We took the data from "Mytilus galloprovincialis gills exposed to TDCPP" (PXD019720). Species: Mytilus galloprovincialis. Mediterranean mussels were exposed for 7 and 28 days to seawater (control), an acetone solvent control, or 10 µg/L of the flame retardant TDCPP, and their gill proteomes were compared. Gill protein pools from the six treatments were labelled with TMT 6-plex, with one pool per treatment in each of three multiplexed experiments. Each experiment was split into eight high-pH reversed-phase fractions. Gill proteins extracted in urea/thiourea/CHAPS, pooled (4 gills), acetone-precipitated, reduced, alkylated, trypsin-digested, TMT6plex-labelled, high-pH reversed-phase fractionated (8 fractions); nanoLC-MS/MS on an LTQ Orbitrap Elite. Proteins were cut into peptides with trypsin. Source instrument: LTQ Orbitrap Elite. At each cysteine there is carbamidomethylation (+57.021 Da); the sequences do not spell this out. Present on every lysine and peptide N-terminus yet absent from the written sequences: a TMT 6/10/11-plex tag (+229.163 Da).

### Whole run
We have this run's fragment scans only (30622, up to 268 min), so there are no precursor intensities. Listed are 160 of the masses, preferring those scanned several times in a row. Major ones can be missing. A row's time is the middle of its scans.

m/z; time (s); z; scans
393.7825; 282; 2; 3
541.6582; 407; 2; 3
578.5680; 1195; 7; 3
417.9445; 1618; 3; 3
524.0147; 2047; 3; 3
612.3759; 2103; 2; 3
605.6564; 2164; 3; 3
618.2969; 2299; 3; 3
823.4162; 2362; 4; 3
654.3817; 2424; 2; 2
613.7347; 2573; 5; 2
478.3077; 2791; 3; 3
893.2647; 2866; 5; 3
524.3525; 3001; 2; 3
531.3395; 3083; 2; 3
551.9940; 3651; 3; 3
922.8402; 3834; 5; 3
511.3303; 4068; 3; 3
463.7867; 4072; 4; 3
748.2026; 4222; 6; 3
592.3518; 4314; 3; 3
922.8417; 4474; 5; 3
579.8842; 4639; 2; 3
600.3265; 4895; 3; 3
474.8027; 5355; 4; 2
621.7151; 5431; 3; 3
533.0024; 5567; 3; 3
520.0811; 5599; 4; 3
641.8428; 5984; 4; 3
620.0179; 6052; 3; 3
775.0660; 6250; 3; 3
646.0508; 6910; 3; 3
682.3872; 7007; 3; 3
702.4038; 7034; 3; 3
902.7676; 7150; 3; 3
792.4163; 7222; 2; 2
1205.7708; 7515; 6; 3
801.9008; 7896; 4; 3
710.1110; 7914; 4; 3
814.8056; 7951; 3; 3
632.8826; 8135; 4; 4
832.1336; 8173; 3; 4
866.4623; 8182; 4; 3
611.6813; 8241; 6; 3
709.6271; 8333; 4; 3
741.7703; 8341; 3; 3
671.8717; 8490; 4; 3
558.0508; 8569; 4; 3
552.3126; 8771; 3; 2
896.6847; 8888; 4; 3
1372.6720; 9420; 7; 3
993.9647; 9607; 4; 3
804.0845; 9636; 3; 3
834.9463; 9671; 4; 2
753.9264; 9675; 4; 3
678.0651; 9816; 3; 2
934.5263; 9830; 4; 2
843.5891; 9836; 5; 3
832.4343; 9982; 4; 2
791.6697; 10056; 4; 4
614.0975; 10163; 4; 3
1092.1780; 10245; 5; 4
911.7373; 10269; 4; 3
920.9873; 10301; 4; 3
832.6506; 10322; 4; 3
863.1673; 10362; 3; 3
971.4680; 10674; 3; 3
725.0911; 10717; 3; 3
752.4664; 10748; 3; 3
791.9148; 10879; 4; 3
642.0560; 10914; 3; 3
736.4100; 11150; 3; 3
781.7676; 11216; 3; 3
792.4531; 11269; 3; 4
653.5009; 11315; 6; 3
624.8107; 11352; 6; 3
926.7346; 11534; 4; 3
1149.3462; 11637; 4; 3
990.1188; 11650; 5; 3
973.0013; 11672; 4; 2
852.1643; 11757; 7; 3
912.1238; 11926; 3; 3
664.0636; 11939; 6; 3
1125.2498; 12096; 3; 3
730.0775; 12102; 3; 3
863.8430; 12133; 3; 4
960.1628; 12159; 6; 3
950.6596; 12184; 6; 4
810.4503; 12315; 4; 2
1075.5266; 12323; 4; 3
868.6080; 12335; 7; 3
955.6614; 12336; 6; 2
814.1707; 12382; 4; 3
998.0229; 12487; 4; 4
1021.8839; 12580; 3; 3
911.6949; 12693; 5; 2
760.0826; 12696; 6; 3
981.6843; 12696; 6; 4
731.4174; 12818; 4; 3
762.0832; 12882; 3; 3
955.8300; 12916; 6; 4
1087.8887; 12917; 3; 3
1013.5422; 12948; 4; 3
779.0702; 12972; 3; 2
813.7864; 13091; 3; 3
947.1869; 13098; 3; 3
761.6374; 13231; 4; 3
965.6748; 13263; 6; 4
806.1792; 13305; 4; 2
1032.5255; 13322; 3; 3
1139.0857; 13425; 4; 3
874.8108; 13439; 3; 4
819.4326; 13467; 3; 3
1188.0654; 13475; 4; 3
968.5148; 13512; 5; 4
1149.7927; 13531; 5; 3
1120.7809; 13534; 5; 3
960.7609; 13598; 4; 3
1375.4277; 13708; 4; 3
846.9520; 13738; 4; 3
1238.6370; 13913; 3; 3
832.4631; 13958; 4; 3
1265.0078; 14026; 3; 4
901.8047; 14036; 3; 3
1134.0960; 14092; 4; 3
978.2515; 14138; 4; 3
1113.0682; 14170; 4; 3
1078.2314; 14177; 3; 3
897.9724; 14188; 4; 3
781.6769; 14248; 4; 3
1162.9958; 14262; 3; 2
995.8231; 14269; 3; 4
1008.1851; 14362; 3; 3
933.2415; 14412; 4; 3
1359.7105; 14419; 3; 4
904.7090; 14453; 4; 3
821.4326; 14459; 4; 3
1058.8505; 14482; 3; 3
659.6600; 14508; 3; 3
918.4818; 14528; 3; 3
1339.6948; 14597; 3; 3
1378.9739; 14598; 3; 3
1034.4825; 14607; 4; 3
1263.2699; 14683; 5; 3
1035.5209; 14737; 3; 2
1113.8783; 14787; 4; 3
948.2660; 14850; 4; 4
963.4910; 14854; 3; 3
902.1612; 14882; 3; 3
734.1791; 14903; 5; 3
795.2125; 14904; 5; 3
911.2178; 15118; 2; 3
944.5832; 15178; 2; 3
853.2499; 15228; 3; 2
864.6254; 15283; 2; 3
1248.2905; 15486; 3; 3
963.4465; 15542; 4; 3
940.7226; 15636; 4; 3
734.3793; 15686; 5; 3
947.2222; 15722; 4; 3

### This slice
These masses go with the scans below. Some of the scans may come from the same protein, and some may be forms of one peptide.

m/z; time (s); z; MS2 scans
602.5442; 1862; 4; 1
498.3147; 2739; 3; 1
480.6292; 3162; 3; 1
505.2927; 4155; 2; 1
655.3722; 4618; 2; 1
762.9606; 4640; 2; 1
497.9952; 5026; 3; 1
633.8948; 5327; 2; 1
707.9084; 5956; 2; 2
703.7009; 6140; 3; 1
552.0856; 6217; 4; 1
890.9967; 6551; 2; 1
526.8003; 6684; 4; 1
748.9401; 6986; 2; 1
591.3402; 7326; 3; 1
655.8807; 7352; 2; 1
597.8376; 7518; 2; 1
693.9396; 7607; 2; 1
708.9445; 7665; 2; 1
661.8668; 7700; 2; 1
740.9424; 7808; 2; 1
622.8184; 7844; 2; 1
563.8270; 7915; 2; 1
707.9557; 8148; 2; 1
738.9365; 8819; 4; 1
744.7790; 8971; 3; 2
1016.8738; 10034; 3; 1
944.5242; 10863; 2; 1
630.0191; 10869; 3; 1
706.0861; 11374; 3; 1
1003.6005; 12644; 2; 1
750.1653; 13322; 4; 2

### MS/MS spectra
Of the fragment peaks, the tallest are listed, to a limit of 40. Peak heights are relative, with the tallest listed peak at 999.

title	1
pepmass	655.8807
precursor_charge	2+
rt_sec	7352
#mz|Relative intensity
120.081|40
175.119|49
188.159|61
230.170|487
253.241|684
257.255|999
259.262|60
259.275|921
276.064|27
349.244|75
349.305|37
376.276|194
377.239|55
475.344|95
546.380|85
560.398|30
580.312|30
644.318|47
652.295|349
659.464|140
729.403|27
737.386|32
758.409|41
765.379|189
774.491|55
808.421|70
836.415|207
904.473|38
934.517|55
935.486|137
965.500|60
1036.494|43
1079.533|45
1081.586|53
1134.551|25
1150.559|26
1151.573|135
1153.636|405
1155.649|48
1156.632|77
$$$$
Identified fragments:
230.170 → tag ion
652.295 → b3
836.415 → b5
376.276 → y1
765.379 → b4
659.464 → y4
935.486 → b6
475.344 → y2
546.380 → y3
349.244 → a1
808.421 → a5
774.491 → y5
377.239 → b1
934.517 → y6
120.081 → immonium F
737.386 → a4
Likeliest peptide: FCDLAVK (confident)
Protein: Pyruvate carboxylase (MGAL_10B041924, A0A8B6G4G5)

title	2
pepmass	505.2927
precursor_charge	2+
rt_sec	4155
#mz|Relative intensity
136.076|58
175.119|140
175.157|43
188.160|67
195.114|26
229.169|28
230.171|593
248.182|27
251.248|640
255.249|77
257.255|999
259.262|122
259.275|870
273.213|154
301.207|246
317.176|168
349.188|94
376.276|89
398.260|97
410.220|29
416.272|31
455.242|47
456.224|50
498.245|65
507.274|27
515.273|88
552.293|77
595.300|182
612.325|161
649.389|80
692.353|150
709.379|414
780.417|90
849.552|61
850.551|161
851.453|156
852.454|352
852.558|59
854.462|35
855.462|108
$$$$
Identified fragments:
230.171 → tag ion
709.379 → y6
301.207 → b1
595.300 → y5-NH3
612.325 → y5
273.213 → a1
692.353 → y6-NH3
175.119 → y1
398.260 → b2
349.188 → internal PPPG
515.273 → y4
649.389 → b5
498.245 → y4-NH3
Likeliest peptide: APPPGWR (confident)
Protein: Pyruvate carboxylase (MGAL_10B041924, A0A8B6G4G5)

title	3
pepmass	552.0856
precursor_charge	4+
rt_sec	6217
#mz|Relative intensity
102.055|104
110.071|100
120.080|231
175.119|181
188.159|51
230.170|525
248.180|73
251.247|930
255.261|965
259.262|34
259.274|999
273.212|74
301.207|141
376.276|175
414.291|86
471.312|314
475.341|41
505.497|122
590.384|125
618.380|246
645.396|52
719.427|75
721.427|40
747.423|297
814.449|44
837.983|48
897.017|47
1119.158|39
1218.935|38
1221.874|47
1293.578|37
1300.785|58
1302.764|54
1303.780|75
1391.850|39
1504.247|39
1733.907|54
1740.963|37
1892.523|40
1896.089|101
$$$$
Identified fragments:
230.170 → tag ion
471.312 → b3
747.423 → b5
618.380 → b4
120.080 → immonium F
175.119 → y1
301.207 → b1
590.384 → a4
102.055 → immonium E
414.291 → b2
719.427 → a5
273.212 → a1
814.449 → internal PTKEE
Likeliest peptide: ALGFEPTKEELKR (confident)
Protein: Centrin-1 (MGAL_10B019251, A0A8B6H194)

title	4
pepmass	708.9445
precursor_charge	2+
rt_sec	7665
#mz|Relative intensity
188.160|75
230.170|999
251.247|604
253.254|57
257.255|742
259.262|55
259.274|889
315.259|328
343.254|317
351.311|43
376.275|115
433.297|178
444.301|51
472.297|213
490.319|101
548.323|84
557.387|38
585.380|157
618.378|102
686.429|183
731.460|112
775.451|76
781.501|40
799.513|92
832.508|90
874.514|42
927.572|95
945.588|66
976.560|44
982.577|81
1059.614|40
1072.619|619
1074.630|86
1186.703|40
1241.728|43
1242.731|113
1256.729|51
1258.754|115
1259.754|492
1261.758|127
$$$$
Identified fragments:
230.170 → tag ion
315.259 → a1
343.254 → b1
472.297 → b2
686.429 → b4
585.380 → b3
376.275 → y1
731.460 → y4
618.378 → y3
490.319 → y2
927.572 → b6
799.513 → b5
832.508 → y5
1074.630 → y7
945.588 → y6
444.301 → a2
781.501 → b5-H2O
557.387 → a3
Likeliest peptide: LELTLQNK (confident)
Protein: Tripartite motif-containing protein 2/3 (MGAL_10B011758, A0A8B6E6E7)

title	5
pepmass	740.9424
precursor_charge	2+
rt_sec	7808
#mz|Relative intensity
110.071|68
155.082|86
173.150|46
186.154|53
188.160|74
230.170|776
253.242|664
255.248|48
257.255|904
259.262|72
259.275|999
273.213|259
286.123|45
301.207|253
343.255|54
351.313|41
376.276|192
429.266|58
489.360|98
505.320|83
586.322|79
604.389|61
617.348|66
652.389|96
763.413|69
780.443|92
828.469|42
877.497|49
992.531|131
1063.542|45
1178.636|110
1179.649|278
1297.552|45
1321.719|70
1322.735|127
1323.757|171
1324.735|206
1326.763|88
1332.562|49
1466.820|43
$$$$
Identified fragments:
230.170 → tag ion
273.213 → a1
301.207 → b1
376.276 → y1
992.531 → b7
489.360 → y2
617.348 → b4
604.389 → y3
429.266 → b2
877.497 → b6
Likeliest peptide: AQTSFIDLK (confident)
Protein: ATP-dependent RNA helicase DDX1 (MGAL_10B094337, A0A8B6GJL8)

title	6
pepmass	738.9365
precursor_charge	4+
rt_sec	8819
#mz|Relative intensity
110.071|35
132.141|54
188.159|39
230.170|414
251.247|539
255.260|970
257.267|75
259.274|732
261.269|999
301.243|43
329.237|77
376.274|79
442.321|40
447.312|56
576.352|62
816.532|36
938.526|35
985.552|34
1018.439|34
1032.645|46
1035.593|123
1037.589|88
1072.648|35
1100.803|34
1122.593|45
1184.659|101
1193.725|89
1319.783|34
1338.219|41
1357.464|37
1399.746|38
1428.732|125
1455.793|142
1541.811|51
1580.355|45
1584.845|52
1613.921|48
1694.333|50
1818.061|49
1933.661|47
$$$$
Identified fragments:
230.170 → tag ion
1193.725 → y6
376.274 → y1
329.237 → b1
576.352 → y3
447.312 → y2
301.243 → a1
442.321 → b2
Likeliest peptide: VLKDNNLIEDFPKYEAK (probable)
Protein: Uncharacterized protein (MGAL_10B024051, A0A8B6H8Q8)

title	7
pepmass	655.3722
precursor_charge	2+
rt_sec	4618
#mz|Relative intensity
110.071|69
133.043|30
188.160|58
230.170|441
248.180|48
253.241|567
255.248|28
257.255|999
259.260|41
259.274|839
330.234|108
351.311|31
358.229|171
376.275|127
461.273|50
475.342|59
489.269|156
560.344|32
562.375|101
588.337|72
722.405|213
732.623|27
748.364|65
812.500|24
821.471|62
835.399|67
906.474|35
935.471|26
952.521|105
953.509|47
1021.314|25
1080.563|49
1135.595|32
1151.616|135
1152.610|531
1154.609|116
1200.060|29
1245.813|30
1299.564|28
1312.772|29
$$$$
Identified fragments:
230.170 → tag ion
722.405 → y4
358.229 → b1
489.269 → b2
376.275 → y1
330.234 → a1
952.521 → y6
562.375 → y3
588.337 → b3
835.399 → b5
748.364 → b4
821.471 → y5
475.342 → y2
461.273 → a2
560.344 → a3
133.043 → immonium C(cam)
Likeliest peptide: QMVCSVK (confident)
Protein: Tripartite motif-containing protein 2/3 (MGAL_10B011758, A0A8B6E6E7)

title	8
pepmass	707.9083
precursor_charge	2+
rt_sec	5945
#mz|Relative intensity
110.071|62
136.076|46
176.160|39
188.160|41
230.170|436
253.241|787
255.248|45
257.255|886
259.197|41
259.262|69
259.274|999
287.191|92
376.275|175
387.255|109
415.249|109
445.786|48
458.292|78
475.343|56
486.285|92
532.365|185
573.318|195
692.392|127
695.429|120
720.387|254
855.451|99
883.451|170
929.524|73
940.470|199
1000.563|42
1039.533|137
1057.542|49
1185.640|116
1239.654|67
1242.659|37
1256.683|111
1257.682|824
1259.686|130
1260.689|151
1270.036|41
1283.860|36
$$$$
Identified fragments:
230.170 → tag ion
720.387 → b5
940.470 → b7
573.318 → b4
532.365 → y3
376.275 → y1
883.451 → b6
1039.533 → b8
692.392 → a5
695.429 → y4
415.249 → b2
387.255 → a2
855.451 → a6
287.191 → b1
486.285 → b3
458.292 → a3
929.524 → y6
475.343 → y2
136.076 → immonium Y
1000.563 → y7
259.197 → a1
Likeliest peptide: GQASFYGVK (confident)
Protein: BTB/POZ domain-containing protein 3/6 (MGAL_10B055409, A0A8B6BUM8)

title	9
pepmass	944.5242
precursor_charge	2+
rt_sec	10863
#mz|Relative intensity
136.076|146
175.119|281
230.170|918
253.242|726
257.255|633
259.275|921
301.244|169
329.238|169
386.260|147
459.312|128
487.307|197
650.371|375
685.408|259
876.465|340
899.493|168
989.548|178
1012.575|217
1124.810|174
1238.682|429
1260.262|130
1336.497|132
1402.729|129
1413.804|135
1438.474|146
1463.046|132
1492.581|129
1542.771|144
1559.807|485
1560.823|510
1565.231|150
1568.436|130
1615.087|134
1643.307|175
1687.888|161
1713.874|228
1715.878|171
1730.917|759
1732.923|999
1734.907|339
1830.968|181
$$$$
Identified fragments:
230.170 → tag ion
1560.823 → y13 M+1
1559.807 → y13
1238.682 → y10
650.371 → b4
876.465 → b6
175.119 → y1
1012.575 → y8
487.307 → b3
989.548 → b7
301.244 → a1
329.238 → b1
899.493 → y7
386.260 → b2
136.076 → immonium Y
1542.771 → y13-NH3
459.312 → a3
Likeliest peptide: VGTYPELTYTFVIR (confident)
Protein: Ig-like domain-containing protein (MGAL_10B077175, A0A8B6EIJ7)

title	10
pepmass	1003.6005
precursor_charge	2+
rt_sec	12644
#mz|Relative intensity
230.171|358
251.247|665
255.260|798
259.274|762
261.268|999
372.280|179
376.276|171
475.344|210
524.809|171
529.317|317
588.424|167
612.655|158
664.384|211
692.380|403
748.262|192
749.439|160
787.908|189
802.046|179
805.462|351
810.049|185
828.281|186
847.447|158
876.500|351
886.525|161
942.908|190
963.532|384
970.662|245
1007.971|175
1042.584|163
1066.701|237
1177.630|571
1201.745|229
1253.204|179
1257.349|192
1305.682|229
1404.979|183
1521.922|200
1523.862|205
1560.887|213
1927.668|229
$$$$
Identified fragments:
1177.630 → b9
692.380 → b4
963.532 → b7
230.171 → tag ion
805.462 → b5
876.500 → b6
529.317 → b3
1201.745 → y9
1305.682 → b10
664.384 → a4
475.344 → y2
372.280 → a2
376.276 → y1
588.424 → y3
Likeliest peptide: GLEYLASVDQLLVK (confident)
Protein: Phospholipid scramblase (MGAL_10B076445, A0A8B6E707)

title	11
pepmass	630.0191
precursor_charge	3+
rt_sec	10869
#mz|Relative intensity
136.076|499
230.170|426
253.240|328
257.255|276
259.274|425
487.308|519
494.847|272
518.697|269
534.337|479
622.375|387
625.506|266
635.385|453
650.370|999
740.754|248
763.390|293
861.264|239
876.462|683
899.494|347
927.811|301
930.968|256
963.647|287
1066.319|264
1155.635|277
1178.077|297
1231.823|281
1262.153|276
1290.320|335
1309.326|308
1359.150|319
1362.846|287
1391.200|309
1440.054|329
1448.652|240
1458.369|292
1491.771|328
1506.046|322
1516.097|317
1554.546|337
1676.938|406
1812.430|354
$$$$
Same neutral mass as scan 9, at another charge and at about the same time. The peaks in common include that scan's b3, b4, b6 and y7.
Identified fragments:
650.370 → b4
876.462 → b6
487.308 → b3
136.076 → immonium Y
534.337 → y4
635.385 → y5
230.170 → tag ion
622.375 → a4
899.494 → y7
Likeliest peptide: VGTYPELTYTFVIR (probable)
Protein: Ig-like domain-containing protein (MGAL_10B077175, A0A8B6EIJ7)

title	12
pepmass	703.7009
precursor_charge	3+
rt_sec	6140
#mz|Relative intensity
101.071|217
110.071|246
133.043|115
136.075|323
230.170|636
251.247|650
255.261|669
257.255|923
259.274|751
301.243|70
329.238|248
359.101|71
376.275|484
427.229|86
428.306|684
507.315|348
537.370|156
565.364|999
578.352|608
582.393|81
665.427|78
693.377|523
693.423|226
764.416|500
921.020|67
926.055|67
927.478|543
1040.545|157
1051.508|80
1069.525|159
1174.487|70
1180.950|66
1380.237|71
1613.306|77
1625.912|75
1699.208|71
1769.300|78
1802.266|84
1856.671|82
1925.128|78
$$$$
Identified fragments:
565.364 → b3
428.306 → b2
230.170 → tag ion
578.352 → y3
927.478 → y6
693.377 → y4
764.416 → y5
376.275 → y1
507.315 → y2
136.075 → immonium Y
329.238 → b1
110.071 → immonium H
693.423 → b4
101.071 → immonium Q
1069.525 → b7
537.370 → a3
133.043 → immonium C(cam)
427.229 → b5^2
1051.508 → b7-H2O
665.427 → a4
301.243 → a1
Likeliest peptide: VVHQCSELYADAMK (confident)
Protein: Programmed cell death 6-interacting protein (MGAL_10B068196, A0A8B6D9E3)

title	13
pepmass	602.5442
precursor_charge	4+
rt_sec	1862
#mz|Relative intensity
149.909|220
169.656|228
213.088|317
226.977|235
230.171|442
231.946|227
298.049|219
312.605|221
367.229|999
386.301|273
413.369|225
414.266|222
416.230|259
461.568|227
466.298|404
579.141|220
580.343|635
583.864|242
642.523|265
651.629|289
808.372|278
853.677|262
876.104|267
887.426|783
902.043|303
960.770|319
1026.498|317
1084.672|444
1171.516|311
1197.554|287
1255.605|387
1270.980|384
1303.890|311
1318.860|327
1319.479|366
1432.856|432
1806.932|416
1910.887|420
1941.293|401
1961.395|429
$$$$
Identified fragments:
367.229 → b1
887.426 → y9
580.343 → b3
230.171 → tag ion
466.298 → b2
1026.498 → y10-NH3
808.372 → y16^2
416.230 → y4
Likeliest peptide: HVNPDSNDNAARPSSAEPGSR (probable)
Protein: Enabled (MGAL_10B029525, A0A8B6FUH7)

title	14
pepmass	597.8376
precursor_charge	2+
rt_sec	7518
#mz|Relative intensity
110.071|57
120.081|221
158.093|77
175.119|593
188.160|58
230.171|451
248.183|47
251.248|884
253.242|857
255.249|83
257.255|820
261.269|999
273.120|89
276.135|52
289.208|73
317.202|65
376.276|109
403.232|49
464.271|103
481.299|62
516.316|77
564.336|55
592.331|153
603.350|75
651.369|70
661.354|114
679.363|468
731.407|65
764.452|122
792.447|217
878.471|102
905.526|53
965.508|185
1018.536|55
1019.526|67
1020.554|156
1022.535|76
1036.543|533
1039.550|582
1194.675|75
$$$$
Identified fragments:
175.119 → y1
679.363 → b4
230.171 → tag ion
120.081 → immonium F
792.447 → b5
1020.554 → b7
592.331 → b3
764.452 → a5
661.354 → b4-H2O
464.271 → b2
878.471 → y7
273.120 → y2-NH3
158.093 → y1-NH3
516.316 → y4
603.350 → y5
1194.675 → parent
289.208 → a1
651.369 → a4
731.407 → y6
317.202 → b1
564.336 → a3
905.526 → b6
403.232 → y3
Likeliest peptide: SFQSLLDR (confident)
Protein: DUF4476 domain-containing protein (MGAL_10B066560, A0A8B6H7A5)

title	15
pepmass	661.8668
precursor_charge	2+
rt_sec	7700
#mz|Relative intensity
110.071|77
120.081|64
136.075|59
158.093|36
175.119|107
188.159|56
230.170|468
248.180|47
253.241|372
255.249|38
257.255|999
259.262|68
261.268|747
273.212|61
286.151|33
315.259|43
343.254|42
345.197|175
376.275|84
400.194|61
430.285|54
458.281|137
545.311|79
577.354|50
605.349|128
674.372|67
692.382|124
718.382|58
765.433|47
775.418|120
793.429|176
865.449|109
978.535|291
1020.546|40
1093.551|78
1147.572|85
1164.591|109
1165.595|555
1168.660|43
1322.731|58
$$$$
Identified fragments:
230.170 → tag ion
978.535 → y8
793.429 → b5
345.197 → b1
458.281 → b2
605.349 → b3
692.382 → b4
775.418 → b5-H2O
865.449 → y7
175.119 → y1
674.372 → b4-H2O
120.081 → immonium F
400.194 → y3-NH3
718.382 → y6
1322.731 → parent
430.285 → a2
577.354 → a3
765.433 → a5
1020.546 → b7
158.093 → y1-NH3
286.151 → y2-NH3
Likeliest peptide: DLFSTLNQR (confident)
Protein: Amine oxidase (MGAL_10B017366, A0A8B6DLG4)

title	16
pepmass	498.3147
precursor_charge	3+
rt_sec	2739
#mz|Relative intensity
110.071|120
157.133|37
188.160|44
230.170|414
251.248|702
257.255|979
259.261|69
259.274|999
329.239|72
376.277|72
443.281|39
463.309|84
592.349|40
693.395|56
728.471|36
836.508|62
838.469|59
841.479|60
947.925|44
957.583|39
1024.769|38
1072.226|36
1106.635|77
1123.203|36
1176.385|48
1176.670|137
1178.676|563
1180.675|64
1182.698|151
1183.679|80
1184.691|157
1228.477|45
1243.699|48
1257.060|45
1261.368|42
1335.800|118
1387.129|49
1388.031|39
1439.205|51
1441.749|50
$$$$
Identified fragments:
230.170 → tag ion
463.309 → y2
329.239 → b1
376.277 → y1
693.395 → y4
592.349 → y3
443.281 → b2
Likeliest peptide: VNKTESK (probable)
Protein: Troponin I (MGAL_10B028656, A0A8B6HST1)

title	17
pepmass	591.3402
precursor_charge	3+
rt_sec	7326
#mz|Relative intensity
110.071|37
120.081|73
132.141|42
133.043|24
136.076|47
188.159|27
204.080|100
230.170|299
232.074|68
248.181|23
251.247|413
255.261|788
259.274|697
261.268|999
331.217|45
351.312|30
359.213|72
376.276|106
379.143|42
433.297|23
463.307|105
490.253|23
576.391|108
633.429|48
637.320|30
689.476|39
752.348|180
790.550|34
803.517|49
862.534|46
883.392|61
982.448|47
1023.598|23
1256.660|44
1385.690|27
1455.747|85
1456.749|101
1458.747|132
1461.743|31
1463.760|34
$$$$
Identified fragments:
230.170 → tag ion
752.348 → b4
376.276 → y1
120.081 → immonium F
359.213 → b1
883.392 → b5
982.448 → b6
331.217 → a1
790.550 → y3
637.320 → b3
490.253 → b2
Likeliest peptide: EMFDMVGKK (probable)
Protein: Uncharacterized protein (MGAL_10B024051, A0A8B6H8Q8)

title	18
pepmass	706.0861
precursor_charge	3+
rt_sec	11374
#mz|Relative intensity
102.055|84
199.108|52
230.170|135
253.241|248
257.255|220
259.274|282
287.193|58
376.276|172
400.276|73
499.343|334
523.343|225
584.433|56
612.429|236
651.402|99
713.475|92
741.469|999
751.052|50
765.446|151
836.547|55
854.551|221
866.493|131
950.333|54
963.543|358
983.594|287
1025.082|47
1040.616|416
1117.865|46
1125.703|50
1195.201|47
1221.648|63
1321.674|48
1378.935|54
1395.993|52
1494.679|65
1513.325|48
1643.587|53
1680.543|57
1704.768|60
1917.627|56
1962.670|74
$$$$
Identified fragments:
741.469 → b5
1040.616 → b8
963.543 → y6
499.343 → b3
983.594 → b7
612.429 → b4
523.343 → y2
854.551 → b6
376.276 → y1
765.446 → y4
230.170 → tag ion
866.493 → y5
651.402 → y3
713.475 → a5
102.055 → immonium E
400.276 → b2
287.193 → b1
584.433 → a4
836.547 → b6-H2O
199.108 → internal PT
Likeliest peptide: GIVLEIEGLPTNQFK (confident)
Protein: Ras GTPase-activating-like protein IQGAP1 (MGAL_10B071058, A0A8B6EJ05)

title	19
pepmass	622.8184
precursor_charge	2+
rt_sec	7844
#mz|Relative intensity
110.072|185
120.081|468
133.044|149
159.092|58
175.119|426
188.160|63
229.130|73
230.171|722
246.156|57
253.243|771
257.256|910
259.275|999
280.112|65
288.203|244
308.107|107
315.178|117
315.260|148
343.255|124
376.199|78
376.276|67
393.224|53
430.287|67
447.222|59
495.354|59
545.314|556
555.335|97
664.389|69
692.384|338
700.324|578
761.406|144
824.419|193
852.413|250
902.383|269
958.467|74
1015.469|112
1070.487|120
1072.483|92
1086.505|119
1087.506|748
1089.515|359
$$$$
Identified fragments:
230.171 → tag ion
700.324 → y5
545.314 → b3
120.081 → immonium F
175.119 → y1
692.384 → b4
902.383 → y7
852.413 → b5
824.419 → a5
133.044 → immonium C(cam)
315.260 → a1
343.255 → b1
376.199 → y3-NH3
229.130 → y2-NH3
664.389 → a4
430.287 → b2
246.156 → y2
393.224 → y3
Likeliest peptide: ISDFCFAR (confident)
Protein: Programmed cell death 6-interacting protein (MGAL_10B068196, A0A8B6D9E3)

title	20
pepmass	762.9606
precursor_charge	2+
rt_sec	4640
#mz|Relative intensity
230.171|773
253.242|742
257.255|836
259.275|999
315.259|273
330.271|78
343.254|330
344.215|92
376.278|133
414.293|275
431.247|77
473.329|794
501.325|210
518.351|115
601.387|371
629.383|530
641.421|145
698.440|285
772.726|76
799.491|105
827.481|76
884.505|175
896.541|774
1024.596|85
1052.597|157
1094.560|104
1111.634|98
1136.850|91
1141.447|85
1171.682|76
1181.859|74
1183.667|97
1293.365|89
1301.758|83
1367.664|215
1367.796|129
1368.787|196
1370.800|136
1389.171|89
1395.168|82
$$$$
Identified fragments:
473.329 → y2
896.541 → y7
230.171 → tag ion
629.383 → b4
601.387 → a4
343.254 → b1
698.440 → y5
414.293 → b2
315.259 → a1
501.325 → b3
884.505 → b7
1052.597 → b9
641.421 → y4
376.278 → y1
799.491 → y6
1111.634 → y9
1024.596 → y8
827.481 → b6
Likeliest peptide: IASQPTGPAPK (confident)
Protein: Programmed cell death 6-interacting protein (MGAL_10B068196, A0A8B6D9E3)

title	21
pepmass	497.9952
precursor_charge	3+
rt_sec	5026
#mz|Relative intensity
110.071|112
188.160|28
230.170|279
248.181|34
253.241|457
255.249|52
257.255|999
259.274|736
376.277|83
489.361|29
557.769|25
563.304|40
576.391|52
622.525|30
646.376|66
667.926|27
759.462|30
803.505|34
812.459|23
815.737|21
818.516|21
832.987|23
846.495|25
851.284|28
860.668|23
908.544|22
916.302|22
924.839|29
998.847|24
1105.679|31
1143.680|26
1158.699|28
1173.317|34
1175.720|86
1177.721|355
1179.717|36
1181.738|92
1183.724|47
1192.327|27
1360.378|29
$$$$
Identified fragments:
230.170 → tag ion
376.277 → y1
576.391 → y3
803.505 → b3
489.361 → y2
818.516 → y5
Likeliest peptide: SKELSLK (probable)
Protein: Transglutaminase 1 (MGAL_10B060220, A0A8B6CHR3)

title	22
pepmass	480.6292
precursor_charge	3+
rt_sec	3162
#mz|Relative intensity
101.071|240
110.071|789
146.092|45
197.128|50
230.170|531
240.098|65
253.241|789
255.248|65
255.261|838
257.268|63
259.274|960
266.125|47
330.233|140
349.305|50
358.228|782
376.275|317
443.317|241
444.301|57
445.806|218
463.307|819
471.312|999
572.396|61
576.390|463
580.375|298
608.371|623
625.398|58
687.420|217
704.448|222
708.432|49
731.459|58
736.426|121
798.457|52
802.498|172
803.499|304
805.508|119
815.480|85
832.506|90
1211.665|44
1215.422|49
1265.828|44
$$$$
Identified fragments:
471.312 → b2
463.307 → y2
110.071 → immonium H
358.228 → b1
608.371 → b3
230.170 → tag ion
576.390 → y3
376.275 → y1
580.375 → a3
443.317 → a2
101.071 → immonium Q
704.448 → y4
687.420 → y4-NH3
330.233 → a1
736.426 → b4
832.506 → y5
815.480 → y5-NH3
708.432 → a4
266.125 → internal HQ
Likeliest peptide: QLHQQLSK (confident)
Protein: Troponin I (MGAL_10B028656, A0A8B6HST1)

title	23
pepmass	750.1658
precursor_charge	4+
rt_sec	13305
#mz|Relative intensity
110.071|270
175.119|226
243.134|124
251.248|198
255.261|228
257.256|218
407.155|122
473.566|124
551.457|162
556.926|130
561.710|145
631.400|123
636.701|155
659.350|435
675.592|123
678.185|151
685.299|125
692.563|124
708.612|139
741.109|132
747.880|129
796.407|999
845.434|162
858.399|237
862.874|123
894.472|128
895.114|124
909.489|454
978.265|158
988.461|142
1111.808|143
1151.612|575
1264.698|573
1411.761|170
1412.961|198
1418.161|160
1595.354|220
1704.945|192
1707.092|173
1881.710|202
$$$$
Identified fragments:
796.407 → y6
1151.612 → y9
1264.698 → y10
909.489 → y7
659.350 → y5
110.071 → immonium H
175.119 → y1
243.134 → internal EI
407.155 → internal YNE
Likeliest peptide: KDQIYNEIDGVIEILHQQIDR (probable)
Protein: Tripartite motif-containing protein 2/3 (MGAL_10B011758, A0A8B6E6E7)

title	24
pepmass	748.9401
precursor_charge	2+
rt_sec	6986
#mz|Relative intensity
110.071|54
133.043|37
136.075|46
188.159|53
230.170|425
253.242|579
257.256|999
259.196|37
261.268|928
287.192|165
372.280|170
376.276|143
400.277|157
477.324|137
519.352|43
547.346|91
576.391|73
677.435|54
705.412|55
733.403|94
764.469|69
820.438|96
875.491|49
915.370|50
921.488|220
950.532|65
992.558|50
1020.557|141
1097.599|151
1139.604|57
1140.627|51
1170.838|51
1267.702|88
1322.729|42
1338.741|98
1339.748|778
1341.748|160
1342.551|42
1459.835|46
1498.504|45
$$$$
Identified fragments:
230.170 → tag ion
921.488 → b7
372.280 → a2
287.192 → b1
400.277 → b2
1097.599 → y8
376.276 → y1
1020.557 → b8
477.324 → y2
820.438 → b6
733.403 → b5
547.346 → b3
576.391 → y3
764.469 → y5
950.532 → y7
705.412 → a5
677.435 → y4
992.558 → a8
875.491 → y6-H2O
519.352 → a3
259.196 → a1
Likeliest peptide: GIFGESTVTK (confident)
Protein: PH domain-containing protein (MGAL_10B012484, A0A8B6GK12)

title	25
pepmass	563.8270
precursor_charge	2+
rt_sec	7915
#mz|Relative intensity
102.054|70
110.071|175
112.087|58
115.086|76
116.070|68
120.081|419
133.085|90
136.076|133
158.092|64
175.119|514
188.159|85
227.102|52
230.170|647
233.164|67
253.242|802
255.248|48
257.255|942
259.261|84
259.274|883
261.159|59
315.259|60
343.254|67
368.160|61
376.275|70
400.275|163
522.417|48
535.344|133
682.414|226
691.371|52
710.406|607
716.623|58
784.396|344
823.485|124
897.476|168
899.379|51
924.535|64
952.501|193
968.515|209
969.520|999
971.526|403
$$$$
Identified fragments:
230.170 → tag ion
710.406 → b4
175.119 → y1
120.081 → immonium F
784.396 → y6
682.414 → a4
400.275 → b2
136.076 → immonium Y
535.344 → a3
823.485 → b5
102.054 → immonium E
343.254 → b1
158.092 → y1-NH3
368.160 → internal GYF
315.259 → a1
112.087 → immonium R-NH3
Likeliest peptide: LGYFIER (probable)
Protein: BTB/POZ domain-containing protein 3/6 (MGAL_10B055409, A0A8B6BUM8)

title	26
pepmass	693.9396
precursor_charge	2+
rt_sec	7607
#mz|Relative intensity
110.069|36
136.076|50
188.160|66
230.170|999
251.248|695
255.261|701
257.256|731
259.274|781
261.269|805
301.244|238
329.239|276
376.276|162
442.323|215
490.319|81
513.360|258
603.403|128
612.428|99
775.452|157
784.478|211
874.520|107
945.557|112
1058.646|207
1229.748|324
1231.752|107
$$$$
Identified fragments:
230.170 → tag ion
329.239 → b1
513.360 → b3
301.244 → a1
442.323 → b2
784.478 → b6
1058.646 → y8
376.276 → y1
775.452 → y5
603.403 → y3
945.557 → y7
874.520 → y6
612.428 → b4
490.319 → y2
Likeliest peptide: VLAVGDLNK (confident)
Protein: Pyruvate carboxylase (MGAL_10B041924, A0A8B6G4G5)

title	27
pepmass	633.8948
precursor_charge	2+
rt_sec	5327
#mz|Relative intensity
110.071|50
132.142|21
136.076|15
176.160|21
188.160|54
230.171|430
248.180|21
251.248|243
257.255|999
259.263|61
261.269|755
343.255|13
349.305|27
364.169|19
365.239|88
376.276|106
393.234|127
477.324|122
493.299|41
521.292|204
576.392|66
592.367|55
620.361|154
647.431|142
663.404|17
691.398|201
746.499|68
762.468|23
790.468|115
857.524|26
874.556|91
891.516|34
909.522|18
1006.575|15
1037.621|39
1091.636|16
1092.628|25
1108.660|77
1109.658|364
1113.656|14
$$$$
Identified fragments:
230.171 → tag ion
521.292 → b2
691.398 → b4
620.361 → b3
647.431 → y4
393.234 → b1
477.324 → y2
790.468 → b5
376.276 → y1
874.556 → y6
365.239 → a1
746.499 → y5
576.392 → y3
592.367 → a3
493.299 → a2
891.516 → b6
857.524 → y6-NH3
762.468 → a5
663.404 → a4
136.076 → immonium Y
Likeliest peptide: YQVAVTK (confident)
Protein: Amine oxidase (MGAL_10B017366, A0A8B6DLG4)

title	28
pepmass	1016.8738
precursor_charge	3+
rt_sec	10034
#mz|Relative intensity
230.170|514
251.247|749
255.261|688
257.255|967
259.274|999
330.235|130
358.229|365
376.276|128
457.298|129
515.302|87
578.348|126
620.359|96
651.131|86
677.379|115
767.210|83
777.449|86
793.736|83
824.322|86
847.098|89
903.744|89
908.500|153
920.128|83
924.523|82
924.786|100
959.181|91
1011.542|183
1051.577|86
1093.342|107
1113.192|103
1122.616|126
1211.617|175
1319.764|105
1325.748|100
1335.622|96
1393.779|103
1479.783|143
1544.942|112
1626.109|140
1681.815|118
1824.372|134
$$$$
Identified fragments:
230.170 → tag ion
358.229 → b1
1011.542 → y7
1211.617 → y9
330.235 → a1
457.298 → b2
376.276 → y1
578.348 → y3
1122.616 → b8
677.379 → b4
620.359 → b3
777.449 → y5
1051.577 → b7
924.523 → y6
Likeliest peptide: QVYGLNFANKEDAESFAQAMK (confident)
Protein: Enabled (MGAL_10B029525, A0A8B6FUH7)

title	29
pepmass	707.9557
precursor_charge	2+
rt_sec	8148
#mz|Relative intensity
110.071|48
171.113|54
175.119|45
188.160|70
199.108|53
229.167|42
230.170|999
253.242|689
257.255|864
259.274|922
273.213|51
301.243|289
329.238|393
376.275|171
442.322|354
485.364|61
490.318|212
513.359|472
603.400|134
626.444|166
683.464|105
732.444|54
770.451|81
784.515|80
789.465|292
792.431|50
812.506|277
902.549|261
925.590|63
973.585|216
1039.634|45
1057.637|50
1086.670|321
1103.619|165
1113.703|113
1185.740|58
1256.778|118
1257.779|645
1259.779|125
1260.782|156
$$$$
Identified fragments:
230.170 → tag ion
513.359 → b3
329.238 → b1
442.322 → b2
1086.670 → y8
789.465 → y5
301.243 → a1
812.506 → b6
902.549 → y6
973.585 → y7
490.318 → y2
376.275 → y1
626.444 → b4
603.400 → y3
683.464 → b5
784.515 → a6
925.590 → b7
485.364 → a3
171.113 → internal IG
732.444 → y4
1039.634 → b8
Likeliest peptide: VLAIGEINK (confident)
Protein: Ras GTPase-activating-like protein IQGAP1 (MGAL_10B071058, A0A8B6EJ05)

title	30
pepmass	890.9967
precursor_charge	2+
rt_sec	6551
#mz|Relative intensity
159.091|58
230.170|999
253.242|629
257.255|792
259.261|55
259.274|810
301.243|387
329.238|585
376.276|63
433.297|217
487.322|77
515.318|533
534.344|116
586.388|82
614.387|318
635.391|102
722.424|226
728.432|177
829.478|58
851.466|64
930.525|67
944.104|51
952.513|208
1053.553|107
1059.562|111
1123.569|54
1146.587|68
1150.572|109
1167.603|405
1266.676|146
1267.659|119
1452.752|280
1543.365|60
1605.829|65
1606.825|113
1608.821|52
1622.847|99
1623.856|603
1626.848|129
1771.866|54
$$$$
Identified fragments:
230.170 → tag ion
329.238 → b1
515.318 → b2
1167.603 → y9
301.243 → a1
614.387 → b3
1452.752 → y11
722.424 → y5
433.297 → y2
952.513 → y7
728.432 → b4
1266.676 → y10
534.344 → y3
1059.562 → b7
1150.572 → y9-NH3
1053.553 → y8
635.391 → y4
586.388 → a3
487.322 → a2
930.525 → b6
851.466 → y6
376.276 → y1
159.091 → immonium W
829.478 → b5
Likeliest peptide: VWVNTTESTTGK (confident)
Protein: Ras GTPase-activating-like protein IQGAP1 (MGAL_10B071058, A0A8B6EJ05)

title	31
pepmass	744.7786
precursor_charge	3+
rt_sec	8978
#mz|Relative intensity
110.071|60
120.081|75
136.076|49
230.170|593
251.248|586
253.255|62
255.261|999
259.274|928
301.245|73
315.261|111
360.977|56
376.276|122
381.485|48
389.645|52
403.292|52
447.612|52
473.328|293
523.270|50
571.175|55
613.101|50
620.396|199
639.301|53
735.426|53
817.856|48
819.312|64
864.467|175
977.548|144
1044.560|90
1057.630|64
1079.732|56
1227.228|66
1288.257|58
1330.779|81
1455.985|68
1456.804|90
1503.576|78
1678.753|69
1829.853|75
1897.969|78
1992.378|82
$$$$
Identified fragments:
230.170 → tag ion
473.328 → y2
620.396 → y3
864.467 → y5
977.548 → y6
376.276 → y1
120.081 → immonium F
301.245 → a1
735.426 → y4
Likeliest peptide: VLKDNNLIEDFPK (confident)
Protein: Uncharacterized protein (MGAL_10B024051, A0A8B6H8Q8)

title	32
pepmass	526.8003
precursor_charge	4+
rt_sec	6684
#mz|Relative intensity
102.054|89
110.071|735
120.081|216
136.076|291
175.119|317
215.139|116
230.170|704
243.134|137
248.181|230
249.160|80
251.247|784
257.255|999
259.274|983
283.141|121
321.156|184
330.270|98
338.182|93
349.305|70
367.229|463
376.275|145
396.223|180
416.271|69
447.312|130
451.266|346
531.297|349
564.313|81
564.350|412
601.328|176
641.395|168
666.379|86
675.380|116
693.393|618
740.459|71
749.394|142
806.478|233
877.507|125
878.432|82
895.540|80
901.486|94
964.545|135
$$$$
Identified fragments:
110.071 → immonium H
230.170 → tag ion
693.393 → y5
564.350 → y4
531.297 → b3
451.266 → y3
175.119 → y1
136.076 → immonium Y
806.478 → y6
321.156 → y2-NH3
964.545 → y8
877.507 → y7
675.380 → y5-H2O
338.182 → y2
102.054 → immonium E
416.271 → b2
Likeliest peptide: SVDKHDSALEILYR (confident)
Protein: Programmed cell death 6-interacting protein (MGAL_10B068196, A0A8B6D9E3)

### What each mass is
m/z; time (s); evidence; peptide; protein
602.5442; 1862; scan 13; HVNPDSNDNAARPSSAEPGSR; Enabled (A0A8B6FUH7)
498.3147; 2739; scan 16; VNKTESK; Troponin I (A0A8B6HST1)
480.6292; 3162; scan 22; QLHQQLSK; Troponin I (A0A8B6HST1)
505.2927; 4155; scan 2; APPPGWR; Pyruvate carboxylase (A0A8B6G4G5)
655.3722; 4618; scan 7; QMVCSVK; Tripartite motif-containing protein 2/3 (A0A8B6E6E7)
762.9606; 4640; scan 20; IASQPTGPAPK; Programmed cell death 6-interacting protein (A0A8B6D9E3)
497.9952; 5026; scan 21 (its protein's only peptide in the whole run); SKELSLK; Transglutaminase 1 (A0A8B6CHR3) (rests on one peptide)
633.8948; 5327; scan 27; YQVAVTK; Amine oxidase (A0A8B6DLG4)
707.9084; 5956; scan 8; GQASFYGVK; BTB/POZ domain-containing protein 3/6 (A0A8B6BUM8)
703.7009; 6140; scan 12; VVHQCSELYADAMK; Programmed cell death 6-interacting protein (A0A8B6D9E3)
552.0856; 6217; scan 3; ALGFEPTKEELKR; Centrin-1 (A0A8B6H194)
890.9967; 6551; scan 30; VWVNTTESTTGK; Ras GTPase-activating-like protein IQGAP1 (A0A8B6EJ05)
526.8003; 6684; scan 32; SVDKHDSALEILYR; Programmed cell death 6-interacting protein (A0A8B6D9E3)
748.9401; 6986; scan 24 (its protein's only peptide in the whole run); GIFGESTVTK; PH domain-containing protein (A0A8B6GK12) (rests on one peptide)
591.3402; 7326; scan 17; EMFDMVGKK; Uncharacterized protein (A0A8B6H8Q8)
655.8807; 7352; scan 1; FCDLAVK; Pyruvate carboxylase (A0A8B6G4G5)
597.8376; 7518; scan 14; SFQSLLDR; DUF4476 domain-containing protein (A0A8B6H7A5)
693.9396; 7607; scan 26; VLAVGDLNK; Pyruvate carboxylase (A0A8B6G4G5)
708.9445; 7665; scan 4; LELTLQNK; Tripartite motif-containing protein 2/3 (A0A8B6E6E7)
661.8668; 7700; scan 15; DLFSTLNQR; Amine oxidase (A0A8B6DLG4)
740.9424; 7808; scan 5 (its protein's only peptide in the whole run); AQTSFIDLK; ATP-dependent RNA helicase DDX1 (A0A8B6GJL8) (rests on one peptide)
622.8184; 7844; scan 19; ISDFCFAR; Programmed cell death 6-interacting protein (A0A8B6D9E3)
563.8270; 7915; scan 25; LGYFIER; BTB/POZ domain-containing protein 3/6 (A0A8B6BUM8)
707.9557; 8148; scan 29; VLAIGEINK; Ras GTPase-activating-like protein IQGAP1 (A0A8B6EJ05)
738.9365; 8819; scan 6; VLKDNNLIEDFPKYEAK; Uncharacterized protein (A0A8B6H8Q8)
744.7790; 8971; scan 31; VLKDNNLIEDFPK; Uncharacterized protein (A0A8B6H8Q8)
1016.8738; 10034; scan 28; QVYGLNFANKEDAESFAQAMK; Enabled (A0A8B6FUH7)
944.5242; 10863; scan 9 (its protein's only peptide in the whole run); VGTYPELTYTFVIR; Ig-like domain-containing protein (A0A8B6EIJ7) (rests on one peptide)
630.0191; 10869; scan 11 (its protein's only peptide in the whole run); VGTYPELTYTFVIR; Ig-like domain-containing protein (A0A8B6EIJ7) (rests on one peptide)
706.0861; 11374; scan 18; GIVLEIEGLPTNQFK; Ras GTPase-activating-like protein IQGAP1 (A0A8B6EJ05)
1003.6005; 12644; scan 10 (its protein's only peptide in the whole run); GLEYLASVDQLLVK; Phospholipid scramblase (A0A8B6E707) (rests on one peptide)
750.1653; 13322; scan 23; KDQIYNEIDGVIEILHQQIDR; Tripartite motif-containing protein 2/3 (A0A8B6E6E7)

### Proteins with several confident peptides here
- Scans 1, 2 and 26: 3 peptides of Pyruvate carboxylase (MGAL_10B041924, A0A8B6G4G5). These scans cover residues 102-108, 228-234 and 628-636 of its 748 residues.
- Scans 4, 7 and 23: 3 peptides of Tripartite motif-containing protein 2/3 (MGAL_10B011758, A0A8B6E6E7). These scans cover residues 327-333, 357-377 and 564-571 of its 845 residues.
- Scans 6, 17 and 31: 3 peptides of Uncharacterized protein (MGAL_10B024051, A0A8B6H8Q8). These scans cover residues 62-78 and 96-104 of its 326 residues.
- Scans 8 and 25: 2 peptides of BTB/POZ domain-containing protein 3/6 (MGAL_10B055409, A0A8B6BUM8). These scans cover residues 387-393 and 504-512 of its 551 residues.
- Scans 12, 19, 20 and 32: 4 peptides of Programmed cell death 6-interacting protein (MGAL_10B068196, A0A8B6D9E3). These scans cover residues 55-68, 214-227, 694-701 and 716-726 of its 883 residues.
- Scans 13 and 28: 2 peptides of Enabled (MGAL_10B029525, A0A8B6FUH7). These scans cover residues 92-112 and 287-307 of its 456 residues.
- Scans 15 and 27: 2 peptides of Amine oxidase (MGAL_10B017366, A0A8B6DLG4). These scans cover residues 306-314 and 648-654 of its 790 residues.
- Scans 16 and 22: 2 peptides of Troponin I (MGAL_10B028656, A0A8B6HST1). These scans cover residues 678-685 and 726-732 of its 768 residues.
- Scans 18, 29 and 30: 3 peptides of Ras GTPase-activating-like protein IQGAP1 (MGAL_10B071058, A0A8B6EJ05). These scans cover residues 547-555, 1096-1107 and 1577-1591 of its 1665 residues.